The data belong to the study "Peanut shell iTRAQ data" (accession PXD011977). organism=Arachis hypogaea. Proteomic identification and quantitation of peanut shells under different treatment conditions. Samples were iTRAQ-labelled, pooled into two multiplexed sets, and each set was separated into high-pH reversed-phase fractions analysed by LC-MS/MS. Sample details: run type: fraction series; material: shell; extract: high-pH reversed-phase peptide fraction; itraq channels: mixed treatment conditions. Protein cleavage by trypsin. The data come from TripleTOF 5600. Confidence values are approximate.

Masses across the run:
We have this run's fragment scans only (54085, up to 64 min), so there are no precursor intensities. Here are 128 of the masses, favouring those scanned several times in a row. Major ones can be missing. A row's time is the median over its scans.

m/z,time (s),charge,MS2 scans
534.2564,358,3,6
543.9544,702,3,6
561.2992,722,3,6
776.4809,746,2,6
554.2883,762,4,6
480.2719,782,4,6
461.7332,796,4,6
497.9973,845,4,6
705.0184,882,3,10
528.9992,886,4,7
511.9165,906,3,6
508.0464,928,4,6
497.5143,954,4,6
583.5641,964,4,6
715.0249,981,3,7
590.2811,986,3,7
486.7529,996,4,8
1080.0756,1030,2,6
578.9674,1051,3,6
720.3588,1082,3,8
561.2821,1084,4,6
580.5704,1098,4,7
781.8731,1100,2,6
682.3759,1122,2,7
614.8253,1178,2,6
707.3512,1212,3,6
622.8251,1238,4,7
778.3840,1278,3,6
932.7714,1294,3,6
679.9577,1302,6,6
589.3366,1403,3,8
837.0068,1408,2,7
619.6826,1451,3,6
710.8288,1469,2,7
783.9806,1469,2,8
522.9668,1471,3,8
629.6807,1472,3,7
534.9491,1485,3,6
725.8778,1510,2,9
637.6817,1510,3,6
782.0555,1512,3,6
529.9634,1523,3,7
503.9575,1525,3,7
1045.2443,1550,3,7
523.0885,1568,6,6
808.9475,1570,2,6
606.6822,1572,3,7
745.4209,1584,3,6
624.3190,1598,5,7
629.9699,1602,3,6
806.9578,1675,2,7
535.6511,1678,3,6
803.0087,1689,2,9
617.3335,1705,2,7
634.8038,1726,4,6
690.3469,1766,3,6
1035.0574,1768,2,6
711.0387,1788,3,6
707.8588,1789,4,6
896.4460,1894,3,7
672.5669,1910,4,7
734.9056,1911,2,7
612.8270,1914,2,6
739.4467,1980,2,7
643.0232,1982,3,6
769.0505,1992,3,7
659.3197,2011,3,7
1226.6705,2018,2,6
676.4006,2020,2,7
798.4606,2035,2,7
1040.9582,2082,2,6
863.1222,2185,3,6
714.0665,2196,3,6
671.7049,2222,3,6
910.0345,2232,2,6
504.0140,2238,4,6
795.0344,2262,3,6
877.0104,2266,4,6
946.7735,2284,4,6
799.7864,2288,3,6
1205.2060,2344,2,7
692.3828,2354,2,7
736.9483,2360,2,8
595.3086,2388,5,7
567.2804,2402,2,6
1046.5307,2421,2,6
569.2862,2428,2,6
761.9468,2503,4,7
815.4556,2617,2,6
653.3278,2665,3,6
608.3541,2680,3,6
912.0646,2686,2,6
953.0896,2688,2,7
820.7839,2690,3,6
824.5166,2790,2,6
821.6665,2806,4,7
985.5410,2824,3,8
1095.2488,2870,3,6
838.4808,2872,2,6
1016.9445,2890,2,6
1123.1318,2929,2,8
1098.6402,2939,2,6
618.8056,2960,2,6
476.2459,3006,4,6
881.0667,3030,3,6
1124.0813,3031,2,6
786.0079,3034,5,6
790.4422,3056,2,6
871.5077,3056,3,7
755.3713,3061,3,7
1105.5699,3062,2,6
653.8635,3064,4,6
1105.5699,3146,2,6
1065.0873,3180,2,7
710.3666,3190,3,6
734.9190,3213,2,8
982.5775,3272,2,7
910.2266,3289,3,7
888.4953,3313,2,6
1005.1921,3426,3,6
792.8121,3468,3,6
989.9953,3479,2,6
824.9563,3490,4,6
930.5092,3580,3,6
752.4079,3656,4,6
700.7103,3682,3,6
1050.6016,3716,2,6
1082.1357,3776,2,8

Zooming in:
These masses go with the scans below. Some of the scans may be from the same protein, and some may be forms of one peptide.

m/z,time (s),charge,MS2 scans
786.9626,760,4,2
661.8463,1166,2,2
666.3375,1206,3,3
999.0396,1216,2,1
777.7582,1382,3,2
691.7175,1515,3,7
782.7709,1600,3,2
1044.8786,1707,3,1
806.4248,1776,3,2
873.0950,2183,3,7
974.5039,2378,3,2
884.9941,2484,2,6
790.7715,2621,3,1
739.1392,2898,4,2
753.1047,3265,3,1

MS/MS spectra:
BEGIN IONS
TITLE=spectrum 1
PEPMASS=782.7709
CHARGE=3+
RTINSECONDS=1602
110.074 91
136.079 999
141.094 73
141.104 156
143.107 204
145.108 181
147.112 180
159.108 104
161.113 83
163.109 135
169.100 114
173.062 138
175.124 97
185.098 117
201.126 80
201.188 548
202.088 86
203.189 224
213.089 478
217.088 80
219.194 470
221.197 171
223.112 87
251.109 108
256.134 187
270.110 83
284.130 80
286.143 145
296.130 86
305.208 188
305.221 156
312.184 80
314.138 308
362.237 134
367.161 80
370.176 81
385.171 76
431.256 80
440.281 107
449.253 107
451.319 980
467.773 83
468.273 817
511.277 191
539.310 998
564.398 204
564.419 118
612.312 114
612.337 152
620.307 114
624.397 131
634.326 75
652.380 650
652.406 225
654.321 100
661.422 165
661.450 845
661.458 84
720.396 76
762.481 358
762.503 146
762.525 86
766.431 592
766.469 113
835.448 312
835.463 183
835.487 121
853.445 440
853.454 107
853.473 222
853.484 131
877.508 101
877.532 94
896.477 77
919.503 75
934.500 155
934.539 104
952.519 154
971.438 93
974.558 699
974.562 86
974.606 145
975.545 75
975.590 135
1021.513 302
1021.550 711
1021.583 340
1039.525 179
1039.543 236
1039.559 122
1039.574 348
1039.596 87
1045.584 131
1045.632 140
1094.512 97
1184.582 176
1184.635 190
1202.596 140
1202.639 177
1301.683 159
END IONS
Shortlist:
- [iTRAQ8plex]-YAINSVSYVAPDTPLK[iTRAQ8plex], probability 99%
What each peak is:
314.14: int(PDT)
385.17: int(APDT)
440.28: a(1)
451.32: y(1)
468.27: b(1)
539.31: b(2)
564.40: y(2)
624.40: a(3)
652.41: b(3)
661.46: y(3)
762.50: y(4)
766.43: b(4)
835.46: b(5)-H2O
853.47: b(5)
877.53: y(5)
934.54: b(6)-H2O
1021.55: b(7)-H2O
1039.57: b(7)
1045.63: y(7)
1184.64: b(8)-H2O
1202.64: b(8)
1301.68: b(9)

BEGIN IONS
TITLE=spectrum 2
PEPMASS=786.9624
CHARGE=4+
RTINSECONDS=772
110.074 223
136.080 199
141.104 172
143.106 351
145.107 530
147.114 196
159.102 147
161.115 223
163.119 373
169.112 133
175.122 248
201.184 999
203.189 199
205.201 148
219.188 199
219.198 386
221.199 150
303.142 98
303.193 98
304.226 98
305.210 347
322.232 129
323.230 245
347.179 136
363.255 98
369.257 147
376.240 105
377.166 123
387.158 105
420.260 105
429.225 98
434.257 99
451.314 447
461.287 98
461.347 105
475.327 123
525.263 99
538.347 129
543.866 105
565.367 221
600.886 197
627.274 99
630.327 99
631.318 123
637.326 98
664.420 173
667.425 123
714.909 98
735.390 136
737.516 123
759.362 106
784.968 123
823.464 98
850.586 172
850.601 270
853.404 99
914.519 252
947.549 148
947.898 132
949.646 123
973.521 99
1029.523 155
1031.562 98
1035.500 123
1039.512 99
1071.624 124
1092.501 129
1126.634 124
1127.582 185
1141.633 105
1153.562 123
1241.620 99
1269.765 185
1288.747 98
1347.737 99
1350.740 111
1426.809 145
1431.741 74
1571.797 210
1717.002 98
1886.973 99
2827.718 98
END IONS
Shortlist:
- [iTRAQ8plex]-K[iTRAQ8plex]LVHNIDASK[iTRAQ8plex]PDYSVNK[iTRAQ8plex], probability 99%
What each peak is:
305.21: tag ion
369.26: b(1)²⁺
376.24: y(4)²⁺
451.31: y(1)
475.33: b(3)²⁺
543.87: b(4)²⁺
565.37: y(2)
600.89: b(5)²⁺
664.42: y(3)
737.52: b(1)
784.97: b(9)-H2O²⁺
823.46: y(9)²⁺
850.60: b(2)
914.52: y(5)
949.65: b(3)
1717.00: y(10)

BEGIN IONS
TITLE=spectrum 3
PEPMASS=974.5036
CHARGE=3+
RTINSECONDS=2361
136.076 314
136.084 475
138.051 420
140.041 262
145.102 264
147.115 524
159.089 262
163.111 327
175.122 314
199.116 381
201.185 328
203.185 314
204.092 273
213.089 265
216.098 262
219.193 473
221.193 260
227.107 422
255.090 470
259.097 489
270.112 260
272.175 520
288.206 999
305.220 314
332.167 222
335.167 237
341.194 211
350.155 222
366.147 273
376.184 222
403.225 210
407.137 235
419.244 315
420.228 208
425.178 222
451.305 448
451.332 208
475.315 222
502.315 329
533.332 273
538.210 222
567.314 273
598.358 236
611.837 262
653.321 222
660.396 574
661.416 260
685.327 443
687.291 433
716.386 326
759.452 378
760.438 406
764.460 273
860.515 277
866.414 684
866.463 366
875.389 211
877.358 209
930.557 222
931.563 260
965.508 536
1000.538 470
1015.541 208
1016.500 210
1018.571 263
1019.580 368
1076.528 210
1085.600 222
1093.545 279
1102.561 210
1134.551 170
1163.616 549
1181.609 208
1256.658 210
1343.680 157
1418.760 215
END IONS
Shortlist:
- [iTRAQ8plex]-NLQVTASYPDGQSYQVSYNVDLR, probability 99%
What each peak is:
136.08: immonium Y
175.12: y(1)
288.21: y(2)
403.23: y(3)
660.40: b(3)
759.45: b(4)
860.52: b(5)
931.56: b(6)
965.51: y(8)
1018.57: b(7)
1076.53: y(9)-NH3
1093.55: y(9)
1163.62: b(8)-H2O
1343.68: y(11)

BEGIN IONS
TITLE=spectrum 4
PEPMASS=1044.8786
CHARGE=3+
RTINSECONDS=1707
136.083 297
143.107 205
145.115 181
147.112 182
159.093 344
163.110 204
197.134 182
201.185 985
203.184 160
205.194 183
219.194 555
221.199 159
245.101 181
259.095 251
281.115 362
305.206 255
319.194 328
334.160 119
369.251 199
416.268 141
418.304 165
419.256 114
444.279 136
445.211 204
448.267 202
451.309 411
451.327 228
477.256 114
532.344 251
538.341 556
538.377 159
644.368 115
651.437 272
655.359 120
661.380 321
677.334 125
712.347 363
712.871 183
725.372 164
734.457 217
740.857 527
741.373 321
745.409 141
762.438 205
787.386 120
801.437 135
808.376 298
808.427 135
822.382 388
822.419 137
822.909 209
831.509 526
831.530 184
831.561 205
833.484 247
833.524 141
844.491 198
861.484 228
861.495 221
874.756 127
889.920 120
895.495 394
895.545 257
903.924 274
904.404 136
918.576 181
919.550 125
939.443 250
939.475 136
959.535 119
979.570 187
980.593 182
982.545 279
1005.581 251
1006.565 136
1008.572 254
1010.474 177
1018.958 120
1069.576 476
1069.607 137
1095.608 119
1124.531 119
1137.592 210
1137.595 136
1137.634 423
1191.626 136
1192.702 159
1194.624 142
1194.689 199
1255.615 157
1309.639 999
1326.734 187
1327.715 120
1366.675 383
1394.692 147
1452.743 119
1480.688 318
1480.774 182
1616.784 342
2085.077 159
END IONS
Shortlist:
- [iTRAQ8plex]-RAETVFEGDGGGYYAWSSPM[Oxidation]LSK[iTRAQ8plex], probability 99%
What each peak is:
159.09: immonium W
448.27: y(5)²⁺
451.33: y(1)
532.34: b(2)
538.34: y(2)
644.37: b(3)-NH3
651.44: y(3)
661.38: b(3)
712.35: b(11)²⁺
740.86: b(12)²⁺
745.41: b(4)-NH3
762.44: b(4)
822.38: b(13)²⁺
844.49: b(5)-NH3
861.50: b(5)
903.92: b(14)²⁺
939.44: b(15)²⁺
982.55: y(6)
1005.58: y(7)-CH4SO
1008.57: b(6)
1069.58: y(7)
1137.63: b(7)
1194.62: b(8)
1309.64: b(9)
1366.68: b(10)

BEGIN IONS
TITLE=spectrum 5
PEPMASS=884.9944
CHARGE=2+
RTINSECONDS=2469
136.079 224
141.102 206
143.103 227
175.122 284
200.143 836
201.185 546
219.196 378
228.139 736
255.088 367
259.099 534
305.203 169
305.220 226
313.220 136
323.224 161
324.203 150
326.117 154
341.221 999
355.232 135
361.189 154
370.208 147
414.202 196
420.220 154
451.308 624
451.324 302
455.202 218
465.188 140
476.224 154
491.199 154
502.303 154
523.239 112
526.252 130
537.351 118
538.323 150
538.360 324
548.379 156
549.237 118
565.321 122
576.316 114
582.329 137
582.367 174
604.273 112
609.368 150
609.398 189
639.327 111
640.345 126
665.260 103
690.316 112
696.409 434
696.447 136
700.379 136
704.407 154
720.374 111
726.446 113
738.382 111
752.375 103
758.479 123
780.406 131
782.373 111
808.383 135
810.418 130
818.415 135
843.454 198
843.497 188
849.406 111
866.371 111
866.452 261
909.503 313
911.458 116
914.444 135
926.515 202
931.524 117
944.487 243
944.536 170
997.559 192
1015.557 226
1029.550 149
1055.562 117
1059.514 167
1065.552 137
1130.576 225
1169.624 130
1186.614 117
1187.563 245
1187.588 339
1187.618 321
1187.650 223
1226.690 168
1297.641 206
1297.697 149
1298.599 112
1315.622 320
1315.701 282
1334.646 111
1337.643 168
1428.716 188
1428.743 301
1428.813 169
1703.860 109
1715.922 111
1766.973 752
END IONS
Shortlist:
- NLILQGDATFSASK[iTRAQ8plex], probability 99%
What each peak is:
200.14: a(2)
228.14: b(2)
313.22: a(3)
341.22: b(3)
414.20: int(LQGD)
451.32: y(1)
538.36: y(2)
582.37: b(5)
609.40: y(3)
696.41: y(4)
843.50: y(5)
926.52: y(6)-H2O
944.54: y(6)
997.56: y(7)-H2O
1015.56: y(7)
1055.56: b(10)-H2O
1169.62: y(9)-H2O
1187.62: y(9)
1297.70: y(10)-H2O
1315.70: y(10)
1428.74: y(11)

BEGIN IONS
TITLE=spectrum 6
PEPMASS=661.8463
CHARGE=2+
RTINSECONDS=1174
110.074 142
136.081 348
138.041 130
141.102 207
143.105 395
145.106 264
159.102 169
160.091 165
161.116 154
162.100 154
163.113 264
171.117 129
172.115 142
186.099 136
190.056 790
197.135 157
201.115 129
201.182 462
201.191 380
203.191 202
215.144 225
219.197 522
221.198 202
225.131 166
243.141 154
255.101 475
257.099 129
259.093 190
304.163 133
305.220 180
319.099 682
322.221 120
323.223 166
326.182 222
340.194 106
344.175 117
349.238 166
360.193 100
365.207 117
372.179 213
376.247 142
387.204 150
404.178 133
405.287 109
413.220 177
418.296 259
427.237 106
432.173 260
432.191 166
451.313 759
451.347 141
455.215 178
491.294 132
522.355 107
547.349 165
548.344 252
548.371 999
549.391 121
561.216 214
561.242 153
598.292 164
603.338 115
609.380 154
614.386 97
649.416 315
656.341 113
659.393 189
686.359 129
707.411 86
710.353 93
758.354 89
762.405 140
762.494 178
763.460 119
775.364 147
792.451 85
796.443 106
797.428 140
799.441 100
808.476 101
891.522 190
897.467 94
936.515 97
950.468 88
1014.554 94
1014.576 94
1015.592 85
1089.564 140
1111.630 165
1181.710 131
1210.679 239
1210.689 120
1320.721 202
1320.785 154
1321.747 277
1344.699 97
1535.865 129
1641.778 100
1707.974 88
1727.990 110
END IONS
Shortlist:
- [Acetyl]-M[Oxidation]ELELTPK[iTRAQ8plex], probability 99%
What each peak is:
190.06: b(1)
319.10: b(2)
404.18: a(3)
432.17: b(3)
451.31: y(1)
548.37: y(2)
561.22: b(4)
649.42: y(3)
762.49: y(4)
775.36: b(6)

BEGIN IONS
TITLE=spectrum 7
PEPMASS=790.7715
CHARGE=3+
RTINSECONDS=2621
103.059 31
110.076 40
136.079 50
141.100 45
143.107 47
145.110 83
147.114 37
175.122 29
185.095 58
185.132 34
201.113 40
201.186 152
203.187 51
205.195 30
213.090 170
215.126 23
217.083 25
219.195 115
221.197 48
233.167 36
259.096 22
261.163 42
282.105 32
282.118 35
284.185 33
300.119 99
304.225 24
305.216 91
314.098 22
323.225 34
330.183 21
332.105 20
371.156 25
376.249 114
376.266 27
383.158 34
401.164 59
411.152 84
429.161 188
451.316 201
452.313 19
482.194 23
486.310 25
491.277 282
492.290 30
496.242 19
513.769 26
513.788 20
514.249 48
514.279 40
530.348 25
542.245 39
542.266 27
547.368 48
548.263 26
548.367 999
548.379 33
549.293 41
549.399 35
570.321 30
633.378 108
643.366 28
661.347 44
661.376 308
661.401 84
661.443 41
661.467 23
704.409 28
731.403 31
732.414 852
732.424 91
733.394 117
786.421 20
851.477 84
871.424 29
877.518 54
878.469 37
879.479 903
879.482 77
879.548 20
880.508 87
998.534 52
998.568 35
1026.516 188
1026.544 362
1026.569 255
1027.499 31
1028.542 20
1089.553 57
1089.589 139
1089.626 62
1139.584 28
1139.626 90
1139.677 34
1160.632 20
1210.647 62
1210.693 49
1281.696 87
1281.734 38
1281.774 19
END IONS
Shortlist:
- [iTRAQ8plex]-ADGIAFFIAAPDSEIPK[iTRAQ8plex], probability 99%
What each peak is:
282.11: int(PDS-H2O)
300.12: int(PDS)
314.10: int(DSE-H2O)
332.11: int(DSE)
371.16: int(APDS)
376.25: b(1)
429.16: int(PDSE)
451.32: y(1)
491.28: b(2)
542.25: int(PDSEI)
548.37: y(2)
643.37: b(4)-H2O
661.38: b(4)
661.44: y(3)
732.42: b(5)
877.52: y(5)
879.48: b(6)
1026.54: b(7)
1089.63: y(7)
1139.63: b(8)
1160.63: y(8)
1210.69: b(9)
1281.70: b(10)

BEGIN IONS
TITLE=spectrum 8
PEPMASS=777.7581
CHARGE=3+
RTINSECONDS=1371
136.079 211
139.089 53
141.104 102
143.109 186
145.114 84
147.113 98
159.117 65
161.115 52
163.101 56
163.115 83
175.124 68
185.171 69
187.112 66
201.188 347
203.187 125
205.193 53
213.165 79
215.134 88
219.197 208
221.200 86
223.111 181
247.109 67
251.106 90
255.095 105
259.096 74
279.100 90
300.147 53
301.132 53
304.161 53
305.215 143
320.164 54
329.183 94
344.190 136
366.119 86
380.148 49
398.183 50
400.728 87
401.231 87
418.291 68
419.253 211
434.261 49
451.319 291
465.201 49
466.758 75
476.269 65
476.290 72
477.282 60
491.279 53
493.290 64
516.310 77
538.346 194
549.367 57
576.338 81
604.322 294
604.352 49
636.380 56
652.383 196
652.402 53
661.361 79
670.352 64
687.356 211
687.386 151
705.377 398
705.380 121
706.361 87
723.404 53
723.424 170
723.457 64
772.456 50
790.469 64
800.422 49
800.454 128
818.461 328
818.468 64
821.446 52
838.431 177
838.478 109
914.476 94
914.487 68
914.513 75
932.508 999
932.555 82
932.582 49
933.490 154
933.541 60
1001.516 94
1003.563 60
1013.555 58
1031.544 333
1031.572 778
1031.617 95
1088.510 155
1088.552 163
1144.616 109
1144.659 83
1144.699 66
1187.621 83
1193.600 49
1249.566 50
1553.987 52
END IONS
Shortlist:
- [iTRAQ8plex]-NGQTLNVLVSYDANSK[iTRAQ8plex], probability 99%
What each peak is:
329.18: int(TLN)
419.25: b(1)
451.32: y(1)
476.27: b(2)
538.35: y(2)
576.34: a(3)
652.40: y(3)
705.38: b(4)
723.42: y(4)
790.47: a(5)
800.45: b(5)-H2O
818.47: b(5)
821.45: y(5)-NH3
914.49: b(6)-H2O
932.51: b(6)
1001.52: y(6)
1013.56: b(7)-H2O
1031.57: b(7)
1088.55: y(7)
1144.66: b(8)
1187.62: y(8)

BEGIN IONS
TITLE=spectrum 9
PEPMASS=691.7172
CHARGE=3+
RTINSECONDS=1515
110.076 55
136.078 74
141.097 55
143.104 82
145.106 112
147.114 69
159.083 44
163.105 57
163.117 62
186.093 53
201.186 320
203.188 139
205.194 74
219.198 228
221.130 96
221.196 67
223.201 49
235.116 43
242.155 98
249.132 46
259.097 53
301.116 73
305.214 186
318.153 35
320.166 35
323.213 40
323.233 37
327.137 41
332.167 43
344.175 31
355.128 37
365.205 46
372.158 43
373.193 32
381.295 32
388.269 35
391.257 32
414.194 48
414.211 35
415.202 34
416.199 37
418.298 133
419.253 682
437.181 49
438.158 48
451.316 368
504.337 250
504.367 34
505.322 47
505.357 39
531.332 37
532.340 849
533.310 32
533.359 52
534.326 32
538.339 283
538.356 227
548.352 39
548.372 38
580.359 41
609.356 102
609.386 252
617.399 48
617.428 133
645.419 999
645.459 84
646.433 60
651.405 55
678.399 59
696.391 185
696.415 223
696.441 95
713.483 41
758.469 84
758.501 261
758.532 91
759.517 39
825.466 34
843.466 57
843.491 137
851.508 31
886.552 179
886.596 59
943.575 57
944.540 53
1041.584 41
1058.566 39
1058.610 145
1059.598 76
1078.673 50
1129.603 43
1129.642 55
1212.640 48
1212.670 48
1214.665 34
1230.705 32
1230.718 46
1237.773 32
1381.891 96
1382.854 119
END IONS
Relative to scan 5, this peptide measures about 304.16 Da heavier. Shared peaks include that scan's y(1), y(2), y(3), y(4), y(5) and y(6).
Shortlist:
- [iTRAQ8plex]-NLILQGDATFSASK[iTRAQ8plex], probability 99%
What each peak is:
301.12: int(QGD)
391.26: a(1)
414.19: int(LQGD)
419.25: b(1)
451.32: y(1)
504.34: a(2)
532.34: b(2)
538.36: y(2)
609.39: y(3)
617.43: a(3)
645.42: b(3)
678.40: y(4)-H2O
696.42: y(4)
758.50: b(4)
825.47: y(5)-H2O
843.49: y(5)
886.55: b(5)
943.58: b(6)
944.54: y(6)
1041.58: b(7)-NH3
1058.61: b(7)
1129.64: b(8)
1212.67: b(9)-H2O
1230.71: b(9)

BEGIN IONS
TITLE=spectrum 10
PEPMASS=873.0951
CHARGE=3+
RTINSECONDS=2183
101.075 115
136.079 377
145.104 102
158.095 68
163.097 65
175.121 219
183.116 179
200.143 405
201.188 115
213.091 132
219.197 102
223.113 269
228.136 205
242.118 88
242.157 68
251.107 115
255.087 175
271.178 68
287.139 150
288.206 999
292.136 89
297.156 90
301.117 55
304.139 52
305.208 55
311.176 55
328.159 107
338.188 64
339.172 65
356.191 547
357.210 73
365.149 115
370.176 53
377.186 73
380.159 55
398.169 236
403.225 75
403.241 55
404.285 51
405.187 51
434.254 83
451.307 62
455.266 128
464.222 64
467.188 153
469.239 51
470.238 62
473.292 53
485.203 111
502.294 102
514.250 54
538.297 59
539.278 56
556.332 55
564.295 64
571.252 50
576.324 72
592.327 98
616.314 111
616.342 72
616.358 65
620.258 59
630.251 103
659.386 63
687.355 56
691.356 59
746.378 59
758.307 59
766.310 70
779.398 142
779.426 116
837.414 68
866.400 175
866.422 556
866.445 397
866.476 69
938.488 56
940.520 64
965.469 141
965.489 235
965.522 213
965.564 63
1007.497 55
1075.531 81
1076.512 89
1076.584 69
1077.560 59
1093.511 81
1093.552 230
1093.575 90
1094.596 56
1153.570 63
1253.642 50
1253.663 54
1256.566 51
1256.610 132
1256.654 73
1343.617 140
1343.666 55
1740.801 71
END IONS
Against scan 3, this peptide measures about 304.23 Da lighter. Recurring here: that scan's y(1), y(2), y(3), y(8), y(9) and y(11).
Shortlist:
- NLQVTASYPDGQSYQVSYNVDLR, probability 99%
What each peak is:
158.10: y(1)-NH3
175.12: y(1)
228.14: b(2)
271.18: y(2)-NH3
288.21: y(2)
338.19: b(3)-H2O
339.17: b(3)-NH3
356.19: b(3)
403.23: y(3)
455.27: b(4)
502.29: y(4)
538.30: b(5)-H2O
539.28: b(5)-NH3
616.34: y(5)
779.40: y(6)
866.45: y(7)
965.49: y(8)
1093.55: y(9)
1256.61: y(10)
1343.62: b(13)-H2O
1343.67: y(11)
1740.80: y(15)

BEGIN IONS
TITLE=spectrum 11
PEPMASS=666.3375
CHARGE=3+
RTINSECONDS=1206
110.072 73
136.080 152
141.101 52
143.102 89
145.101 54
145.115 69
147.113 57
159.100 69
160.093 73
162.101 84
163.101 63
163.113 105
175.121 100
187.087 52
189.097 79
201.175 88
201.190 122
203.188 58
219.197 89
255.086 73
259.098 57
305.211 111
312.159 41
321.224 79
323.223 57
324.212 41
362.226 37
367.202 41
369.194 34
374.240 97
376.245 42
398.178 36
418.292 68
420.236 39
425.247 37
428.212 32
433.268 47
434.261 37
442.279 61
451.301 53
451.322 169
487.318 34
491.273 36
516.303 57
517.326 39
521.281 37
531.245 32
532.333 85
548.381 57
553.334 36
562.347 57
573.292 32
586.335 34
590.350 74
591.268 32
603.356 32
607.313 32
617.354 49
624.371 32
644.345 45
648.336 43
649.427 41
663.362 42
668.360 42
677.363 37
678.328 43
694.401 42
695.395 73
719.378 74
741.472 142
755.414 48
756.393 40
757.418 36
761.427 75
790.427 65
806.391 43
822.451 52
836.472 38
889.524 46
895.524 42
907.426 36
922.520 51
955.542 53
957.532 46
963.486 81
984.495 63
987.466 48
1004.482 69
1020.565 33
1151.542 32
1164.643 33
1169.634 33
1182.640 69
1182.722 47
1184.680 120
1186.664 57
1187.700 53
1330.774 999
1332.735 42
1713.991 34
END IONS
Shortlist:
- [iTRAQ8plex]-GAVYLNAPTGATVGMDR, probability 90%
What each peak is:
175.12: y(1)
305.21: tag ion
433.27: b(2)
532.33: b(3)
678.33: y(6)
695.40: b(4)
806.39: y(8)
907.43: y(9)
922.52: b(6)
987.47: y(10)-NH3
1004.48: y(10)

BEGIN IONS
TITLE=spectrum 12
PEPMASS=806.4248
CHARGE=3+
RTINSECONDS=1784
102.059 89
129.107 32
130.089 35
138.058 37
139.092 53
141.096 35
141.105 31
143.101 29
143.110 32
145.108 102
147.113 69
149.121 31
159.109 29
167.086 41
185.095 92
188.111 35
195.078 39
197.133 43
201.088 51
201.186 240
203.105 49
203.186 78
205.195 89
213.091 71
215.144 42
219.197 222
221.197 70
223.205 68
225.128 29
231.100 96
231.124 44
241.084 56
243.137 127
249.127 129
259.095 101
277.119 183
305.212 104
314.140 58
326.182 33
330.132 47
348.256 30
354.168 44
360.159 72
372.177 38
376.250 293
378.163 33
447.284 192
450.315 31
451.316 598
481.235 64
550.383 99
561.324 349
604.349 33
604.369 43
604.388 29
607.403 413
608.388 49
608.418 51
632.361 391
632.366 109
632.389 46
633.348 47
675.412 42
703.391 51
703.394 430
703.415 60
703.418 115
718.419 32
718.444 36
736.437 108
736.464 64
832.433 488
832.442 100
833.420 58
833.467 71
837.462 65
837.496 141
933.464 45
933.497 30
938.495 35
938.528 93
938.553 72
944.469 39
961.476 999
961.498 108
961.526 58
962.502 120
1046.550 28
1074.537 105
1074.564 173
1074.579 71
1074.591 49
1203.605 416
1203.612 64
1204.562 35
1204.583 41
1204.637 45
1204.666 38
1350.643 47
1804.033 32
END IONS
Shortlist:
- [iTRAQ8plex]-AANAAEELEFETTEGVK[iTRAQ8plex], probability 99%
What each peak is:
305.21: tag ion
348.26: a(1)
372.18: int(EEL)
376.25: b(1)
378.16: int(FET)
447.28: b(2)
451.32: y(1)
550.38: y(2)
561.32: b(3)
604.37: a(4)
607.40: y(3)
632.37: b(4)
703.39: b(5)
718.44: y(4)-H2O
736.46: y(4)
832.44: b(6)
837.50: y(5)
933.50: a(7)
938.55: y(6)
944.47: b(7)-NH3
961.50: b(7)
962.50: b(7) iso1
1074.58: b(8)
1203.61: b(9)

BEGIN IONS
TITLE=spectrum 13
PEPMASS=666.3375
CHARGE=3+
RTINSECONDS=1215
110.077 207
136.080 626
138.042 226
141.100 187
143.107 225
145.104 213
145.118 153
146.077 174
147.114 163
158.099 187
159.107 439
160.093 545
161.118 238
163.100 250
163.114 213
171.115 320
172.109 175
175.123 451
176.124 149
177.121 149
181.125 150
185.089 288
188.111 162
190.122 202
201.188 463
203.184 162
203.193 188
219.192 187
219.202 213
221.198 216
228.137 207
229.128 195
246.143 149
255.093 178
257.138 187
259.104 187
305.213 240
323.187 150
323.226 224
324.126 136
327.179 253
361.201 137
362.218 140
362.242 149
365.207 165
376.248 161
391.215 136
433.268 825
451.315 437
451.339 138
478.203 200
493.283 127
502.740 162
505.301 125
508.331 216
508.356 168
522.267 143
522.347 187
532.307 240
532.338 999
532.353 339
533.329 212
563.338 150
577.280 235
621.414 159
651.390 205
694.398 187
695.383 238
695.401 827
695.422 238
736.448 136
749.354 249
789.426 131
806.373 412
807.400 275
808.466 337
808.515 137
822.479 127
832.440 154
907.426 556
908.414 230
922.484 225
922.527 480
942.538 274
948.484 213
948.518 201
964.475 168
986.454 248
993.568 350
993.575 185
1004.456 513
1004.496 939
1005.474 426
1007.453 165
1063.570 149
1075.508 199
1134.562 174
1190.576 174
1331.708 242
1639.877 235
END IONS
The same precursor as scan 11 and at about the same time. Shared peaks include scan 11's b(2), b(3), b(4), b(6), y(8), y(9) and y(10).
Shortlist:
- [iTRAQ8plex]-GAVYLNAPTGATVGMDR, probability 99%
What each peak is:
305.21: tag ion
433.27: b(2)
478.20: y(4)
502.74: y(10)²⁺
532.34: b(3)
577.28: y(5)
695.40: b(4)
749.35: y(7)
806.37: y(8)
907.43: y(9)
922.53: b(6)
986.45: y(10)-H2O
993.57: b(7)
1004.50: y(10)
1075.51: y(11)

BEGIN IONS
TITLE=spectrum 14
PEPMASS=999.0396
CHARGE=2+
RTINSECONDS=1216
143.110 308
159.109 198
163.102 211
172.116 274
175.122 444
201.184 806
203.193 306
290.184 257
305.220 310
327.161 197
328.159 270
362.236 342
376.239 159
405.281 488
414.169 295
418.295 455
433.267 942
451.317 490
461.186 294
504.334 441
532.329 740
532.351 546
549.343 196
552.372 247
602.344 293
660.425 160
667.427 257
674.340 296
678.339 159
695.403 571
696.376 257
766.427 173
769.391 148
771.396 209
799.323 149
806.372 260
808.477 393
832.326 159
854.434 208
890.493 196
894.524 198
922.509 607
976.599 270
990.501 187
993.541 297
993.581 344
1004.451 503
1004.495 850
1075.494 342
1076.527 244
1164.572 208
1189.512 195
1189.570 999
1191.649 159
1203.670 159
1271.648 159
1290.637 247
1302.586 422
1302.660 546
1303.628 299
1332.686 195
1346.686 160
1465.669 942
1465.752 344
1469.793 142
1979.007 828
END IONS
Same neutral mass as scan 11, in a different charge state and at about the same time. The peaks in common include that scan's b(2), b(3), b(4), y(1), y(8) and y(10).
Shortlist:
- [iTRAQ8plex]-GAVYLNAPTGATVGMDR, probability 99%
What each peak is:
175.12: y(1)
362.24: b(1)
405.28: a(2)
433.27: b(2)
461.19: y(4)-NH3
532.33: b(3)
695.40: b(4)
806.37: y(8)
808.48: b(5)
990.50: parent-NH3²⁺
993.58: b(7)
1004.50: y(10)
1189.57: y(12)
1191.65: b(9)
1302.66: y(13)

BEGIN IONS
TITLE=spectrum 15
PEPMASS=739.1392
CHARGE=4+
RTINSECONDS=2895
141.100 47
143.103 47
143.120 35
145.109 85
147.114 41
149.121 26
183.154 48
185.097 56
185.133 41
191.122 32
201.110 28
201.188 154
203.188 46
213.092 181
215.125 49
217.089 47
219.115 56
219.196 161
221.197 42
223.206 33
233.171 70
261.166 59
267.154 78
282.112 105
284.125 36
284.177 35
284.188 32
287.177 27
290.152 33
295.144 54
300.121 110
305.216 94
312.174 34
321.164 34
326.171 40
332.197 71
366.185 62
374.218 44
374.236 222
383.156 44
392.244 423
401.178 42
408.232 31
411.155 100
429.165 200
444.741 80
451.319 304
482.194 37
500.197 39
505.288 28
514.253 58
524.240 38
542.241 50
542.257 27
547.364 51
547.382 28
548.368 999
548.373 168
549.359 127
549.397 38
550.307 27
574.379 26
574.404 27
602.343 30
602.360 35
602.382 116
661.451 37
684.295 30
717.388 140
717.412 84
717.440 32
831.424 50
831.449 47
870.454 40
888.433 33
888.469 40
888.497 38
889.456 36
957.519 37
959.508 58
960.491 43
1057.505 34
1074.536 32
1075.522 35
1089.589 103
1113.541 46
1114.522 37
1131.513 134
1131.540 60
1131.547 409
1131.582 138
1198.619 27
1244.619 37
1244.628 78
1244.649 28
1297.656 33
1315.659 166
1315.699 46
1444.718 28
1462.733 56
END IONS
Against scan 7, the neutral mass is about 583.24 Da heavier. Shared peaks include scan 7's y(1), y(2) and y(3). Moved by the same mass: that scan's b(2) to 1074.54 (b(8) here), b(6) to 1462.73 (b(12) here).
Shortlist:
- [iTRAQ8plex]-SPIDNGADGIAFFIAAPDSEIPK[iTRAQ8plex], probability 99%
What each peak is:
284.13: int(APD)
300.12: int(PDS)
326.17: int(PID)
332.20: int(IAF)
392.24: b(1)
451.32: y(1)
548.37: y(2)
574.38: a(3)
602.38: b(3)
661.45: y(3)
717.41: b(4)
831.45: b(5)
870.45: b(6)-H2O
888.47: b(6)
959.51: b(7)
1057.51: b(8)-NH3
1074.54: b(8)
1089.59: y(7)
1113.54: b(9)-H2O
1114.52: b(9)-NH3
1131.55: b(9)
1244.65: b(10)
1297.66: b(11)-H2O
1315.70: b(11)
1444.72: b(12)-H2O
1462.73: b(12)

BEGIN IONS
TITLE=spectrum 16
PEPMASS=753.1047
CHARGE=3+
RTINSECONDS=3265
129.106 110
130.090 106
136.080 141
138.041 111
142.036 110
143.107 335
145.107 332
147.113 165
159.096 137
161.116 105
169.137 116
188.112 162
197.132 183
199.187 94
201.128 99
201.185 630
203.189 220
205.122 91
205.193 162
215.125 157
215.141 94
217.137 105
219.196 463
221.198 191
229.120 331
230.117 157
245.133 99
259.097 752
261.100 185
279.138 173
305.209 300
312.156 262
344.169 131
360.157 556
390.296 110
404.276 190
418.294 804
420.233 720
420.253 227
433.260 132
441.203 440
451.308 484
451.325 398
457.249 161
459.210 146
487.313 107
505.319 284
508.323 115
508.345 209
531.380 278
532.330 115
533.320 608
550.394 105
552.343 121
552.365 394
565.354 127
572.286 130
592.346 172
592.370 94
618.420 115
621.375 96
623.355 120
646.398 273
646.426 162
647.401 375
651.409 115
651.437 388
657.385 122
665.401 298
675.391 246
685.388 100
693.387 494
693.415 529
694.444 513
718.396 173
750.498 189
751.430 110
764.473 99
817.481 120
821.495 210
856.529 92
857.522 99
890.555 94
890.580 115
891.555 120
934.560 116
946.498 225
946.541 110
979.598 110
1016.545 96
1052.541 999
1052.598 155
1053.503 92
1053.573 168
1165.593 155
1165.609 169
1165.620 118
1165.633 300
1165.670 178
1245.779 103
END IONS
Shortlist:
- [iTRAQ8plex]-LSSTPFDLITQVVTK[iTRAQ8plex], probability 99%
What each peak is:
305.21: tag ion
390.30: a(1)
418.29: b(1)
451.33: y(1)
487.31: b(2)-H2O
505.32: b(2)
552.37: y(2)
592.37: b(3)
651.44: y(3)
675.39: b(4)-H2O
693.42: b(4)
750.50: y(4)
979.60: y(6)
1052.54: b(7)
1165.63: b(8)

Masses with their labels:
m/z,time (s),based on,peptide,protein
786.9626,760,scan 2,[iTRAQ8plex]-K[iTRAQ8plex]LVHNIDASK[iTRAQ8plex]PDYSVNK[iTRAQ8plex],Cupin type-1 domain-containing protein (A0A445DN63)
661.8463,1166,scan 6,[Acetyl]-M[Oxidation]ELELTPK[iTRAQ8plex],Cupin type-1 domain-containing protein (A0A445DN63)
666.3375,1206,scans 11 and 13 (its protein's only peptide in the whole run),[iTRAQ8plex]-GAVYLNAPTGATVGMDR,CID domain-containing protein (A0A444XWR0) (rests on one peptide)
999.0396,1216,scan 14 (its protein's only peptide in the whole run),[iTRAQ8plex]-GAVYLNAPTGATVGMDR,CID domain-containing protein (A0A444XWR0) (rests on one peptide)
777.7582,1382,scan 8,[iTRAQ8plex]-NGQTLNVLVSYDANSK[iTRAQ8plex],Alpha-methyl-mannoside-specific lectin (Q70DJ5)
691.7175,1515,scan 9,[iTRAQ8plex]-NLILQGDATFSASK[iTRAQ8plex],Alpha-methyl-mannoside-specific lectin (Q70DJ5)
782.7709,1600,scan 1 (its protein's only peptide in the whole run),[iTRAQ8plex]-YAINSVSYVAPDTPLK[iTRAQ8plex],L-ascorbate oxidase (A0A445BRK8) (rests on one peptide)
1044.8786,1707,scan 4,[iTRAQ8plex]-RAETVFEGDGGGYYAWSSPM[Oxidation]LSK[iTRAQ8plex],Cupin type-1 domain-containing protein (A0A445DN63)
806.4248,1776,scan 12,[iTRAQ8plex]-AANAAEELEFETTEGVK[iTRAQ8plex],RNA helicase (A0A444ZH12)
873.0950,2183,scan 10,NLQVTASYPDGQSYQVSYNVDLR,Alpha-methyl-mannoside-specific lectin (Q70DJ5)
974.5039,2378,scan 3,[iTRAQ8plex]-NLQVTASYPDGQSYQVSYNVDLR,Alpha-methyl-mannoside-specific lectin (Q70DJ5)
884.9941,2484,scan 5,NLILQGDATFSASK[iTRAQ8plex],Alpha-methyl-mannoside-specific lectin (Q70DJ5)
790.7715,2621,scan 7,[iTRAQ8plex]-ADGIAFFIAAPDSEIPK[iTRAQ8plex],Alpha-methyl-mannoside-specific lectin (Q70DJ5)
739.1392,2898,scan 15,[iTRAQ8plex]-SPIDNGADGIAFFIAAPDSEIPK[iTRAQ8plex],Alpha-methyl-mannoside-specific lectin (Q70DJ5)
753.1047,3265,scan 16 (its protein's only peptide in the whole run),[iTRAQ8plex]-LSSTPFDLITQVVTK[iTRAQ8plex],Amidase domain-containing protein (A0A445BKB2) (rests on one peptide)

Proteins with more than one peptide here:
- Scans 2, 4 and 6: 3 peptides of Cupin type-1 domain-containing protein (Ahy_A03g010686, A0A445DN63). These scans cover residues 60-90 and 247-263 of its 416 residues.
- Scans 3, 5, 7, 8, 9, 10 and 15: 5 peptides of Alpha-methyl-mannoside-specific lectin (Q70DJ5). These scans cover residues 44-57, 107-129 and 194-232 of its 280 residues.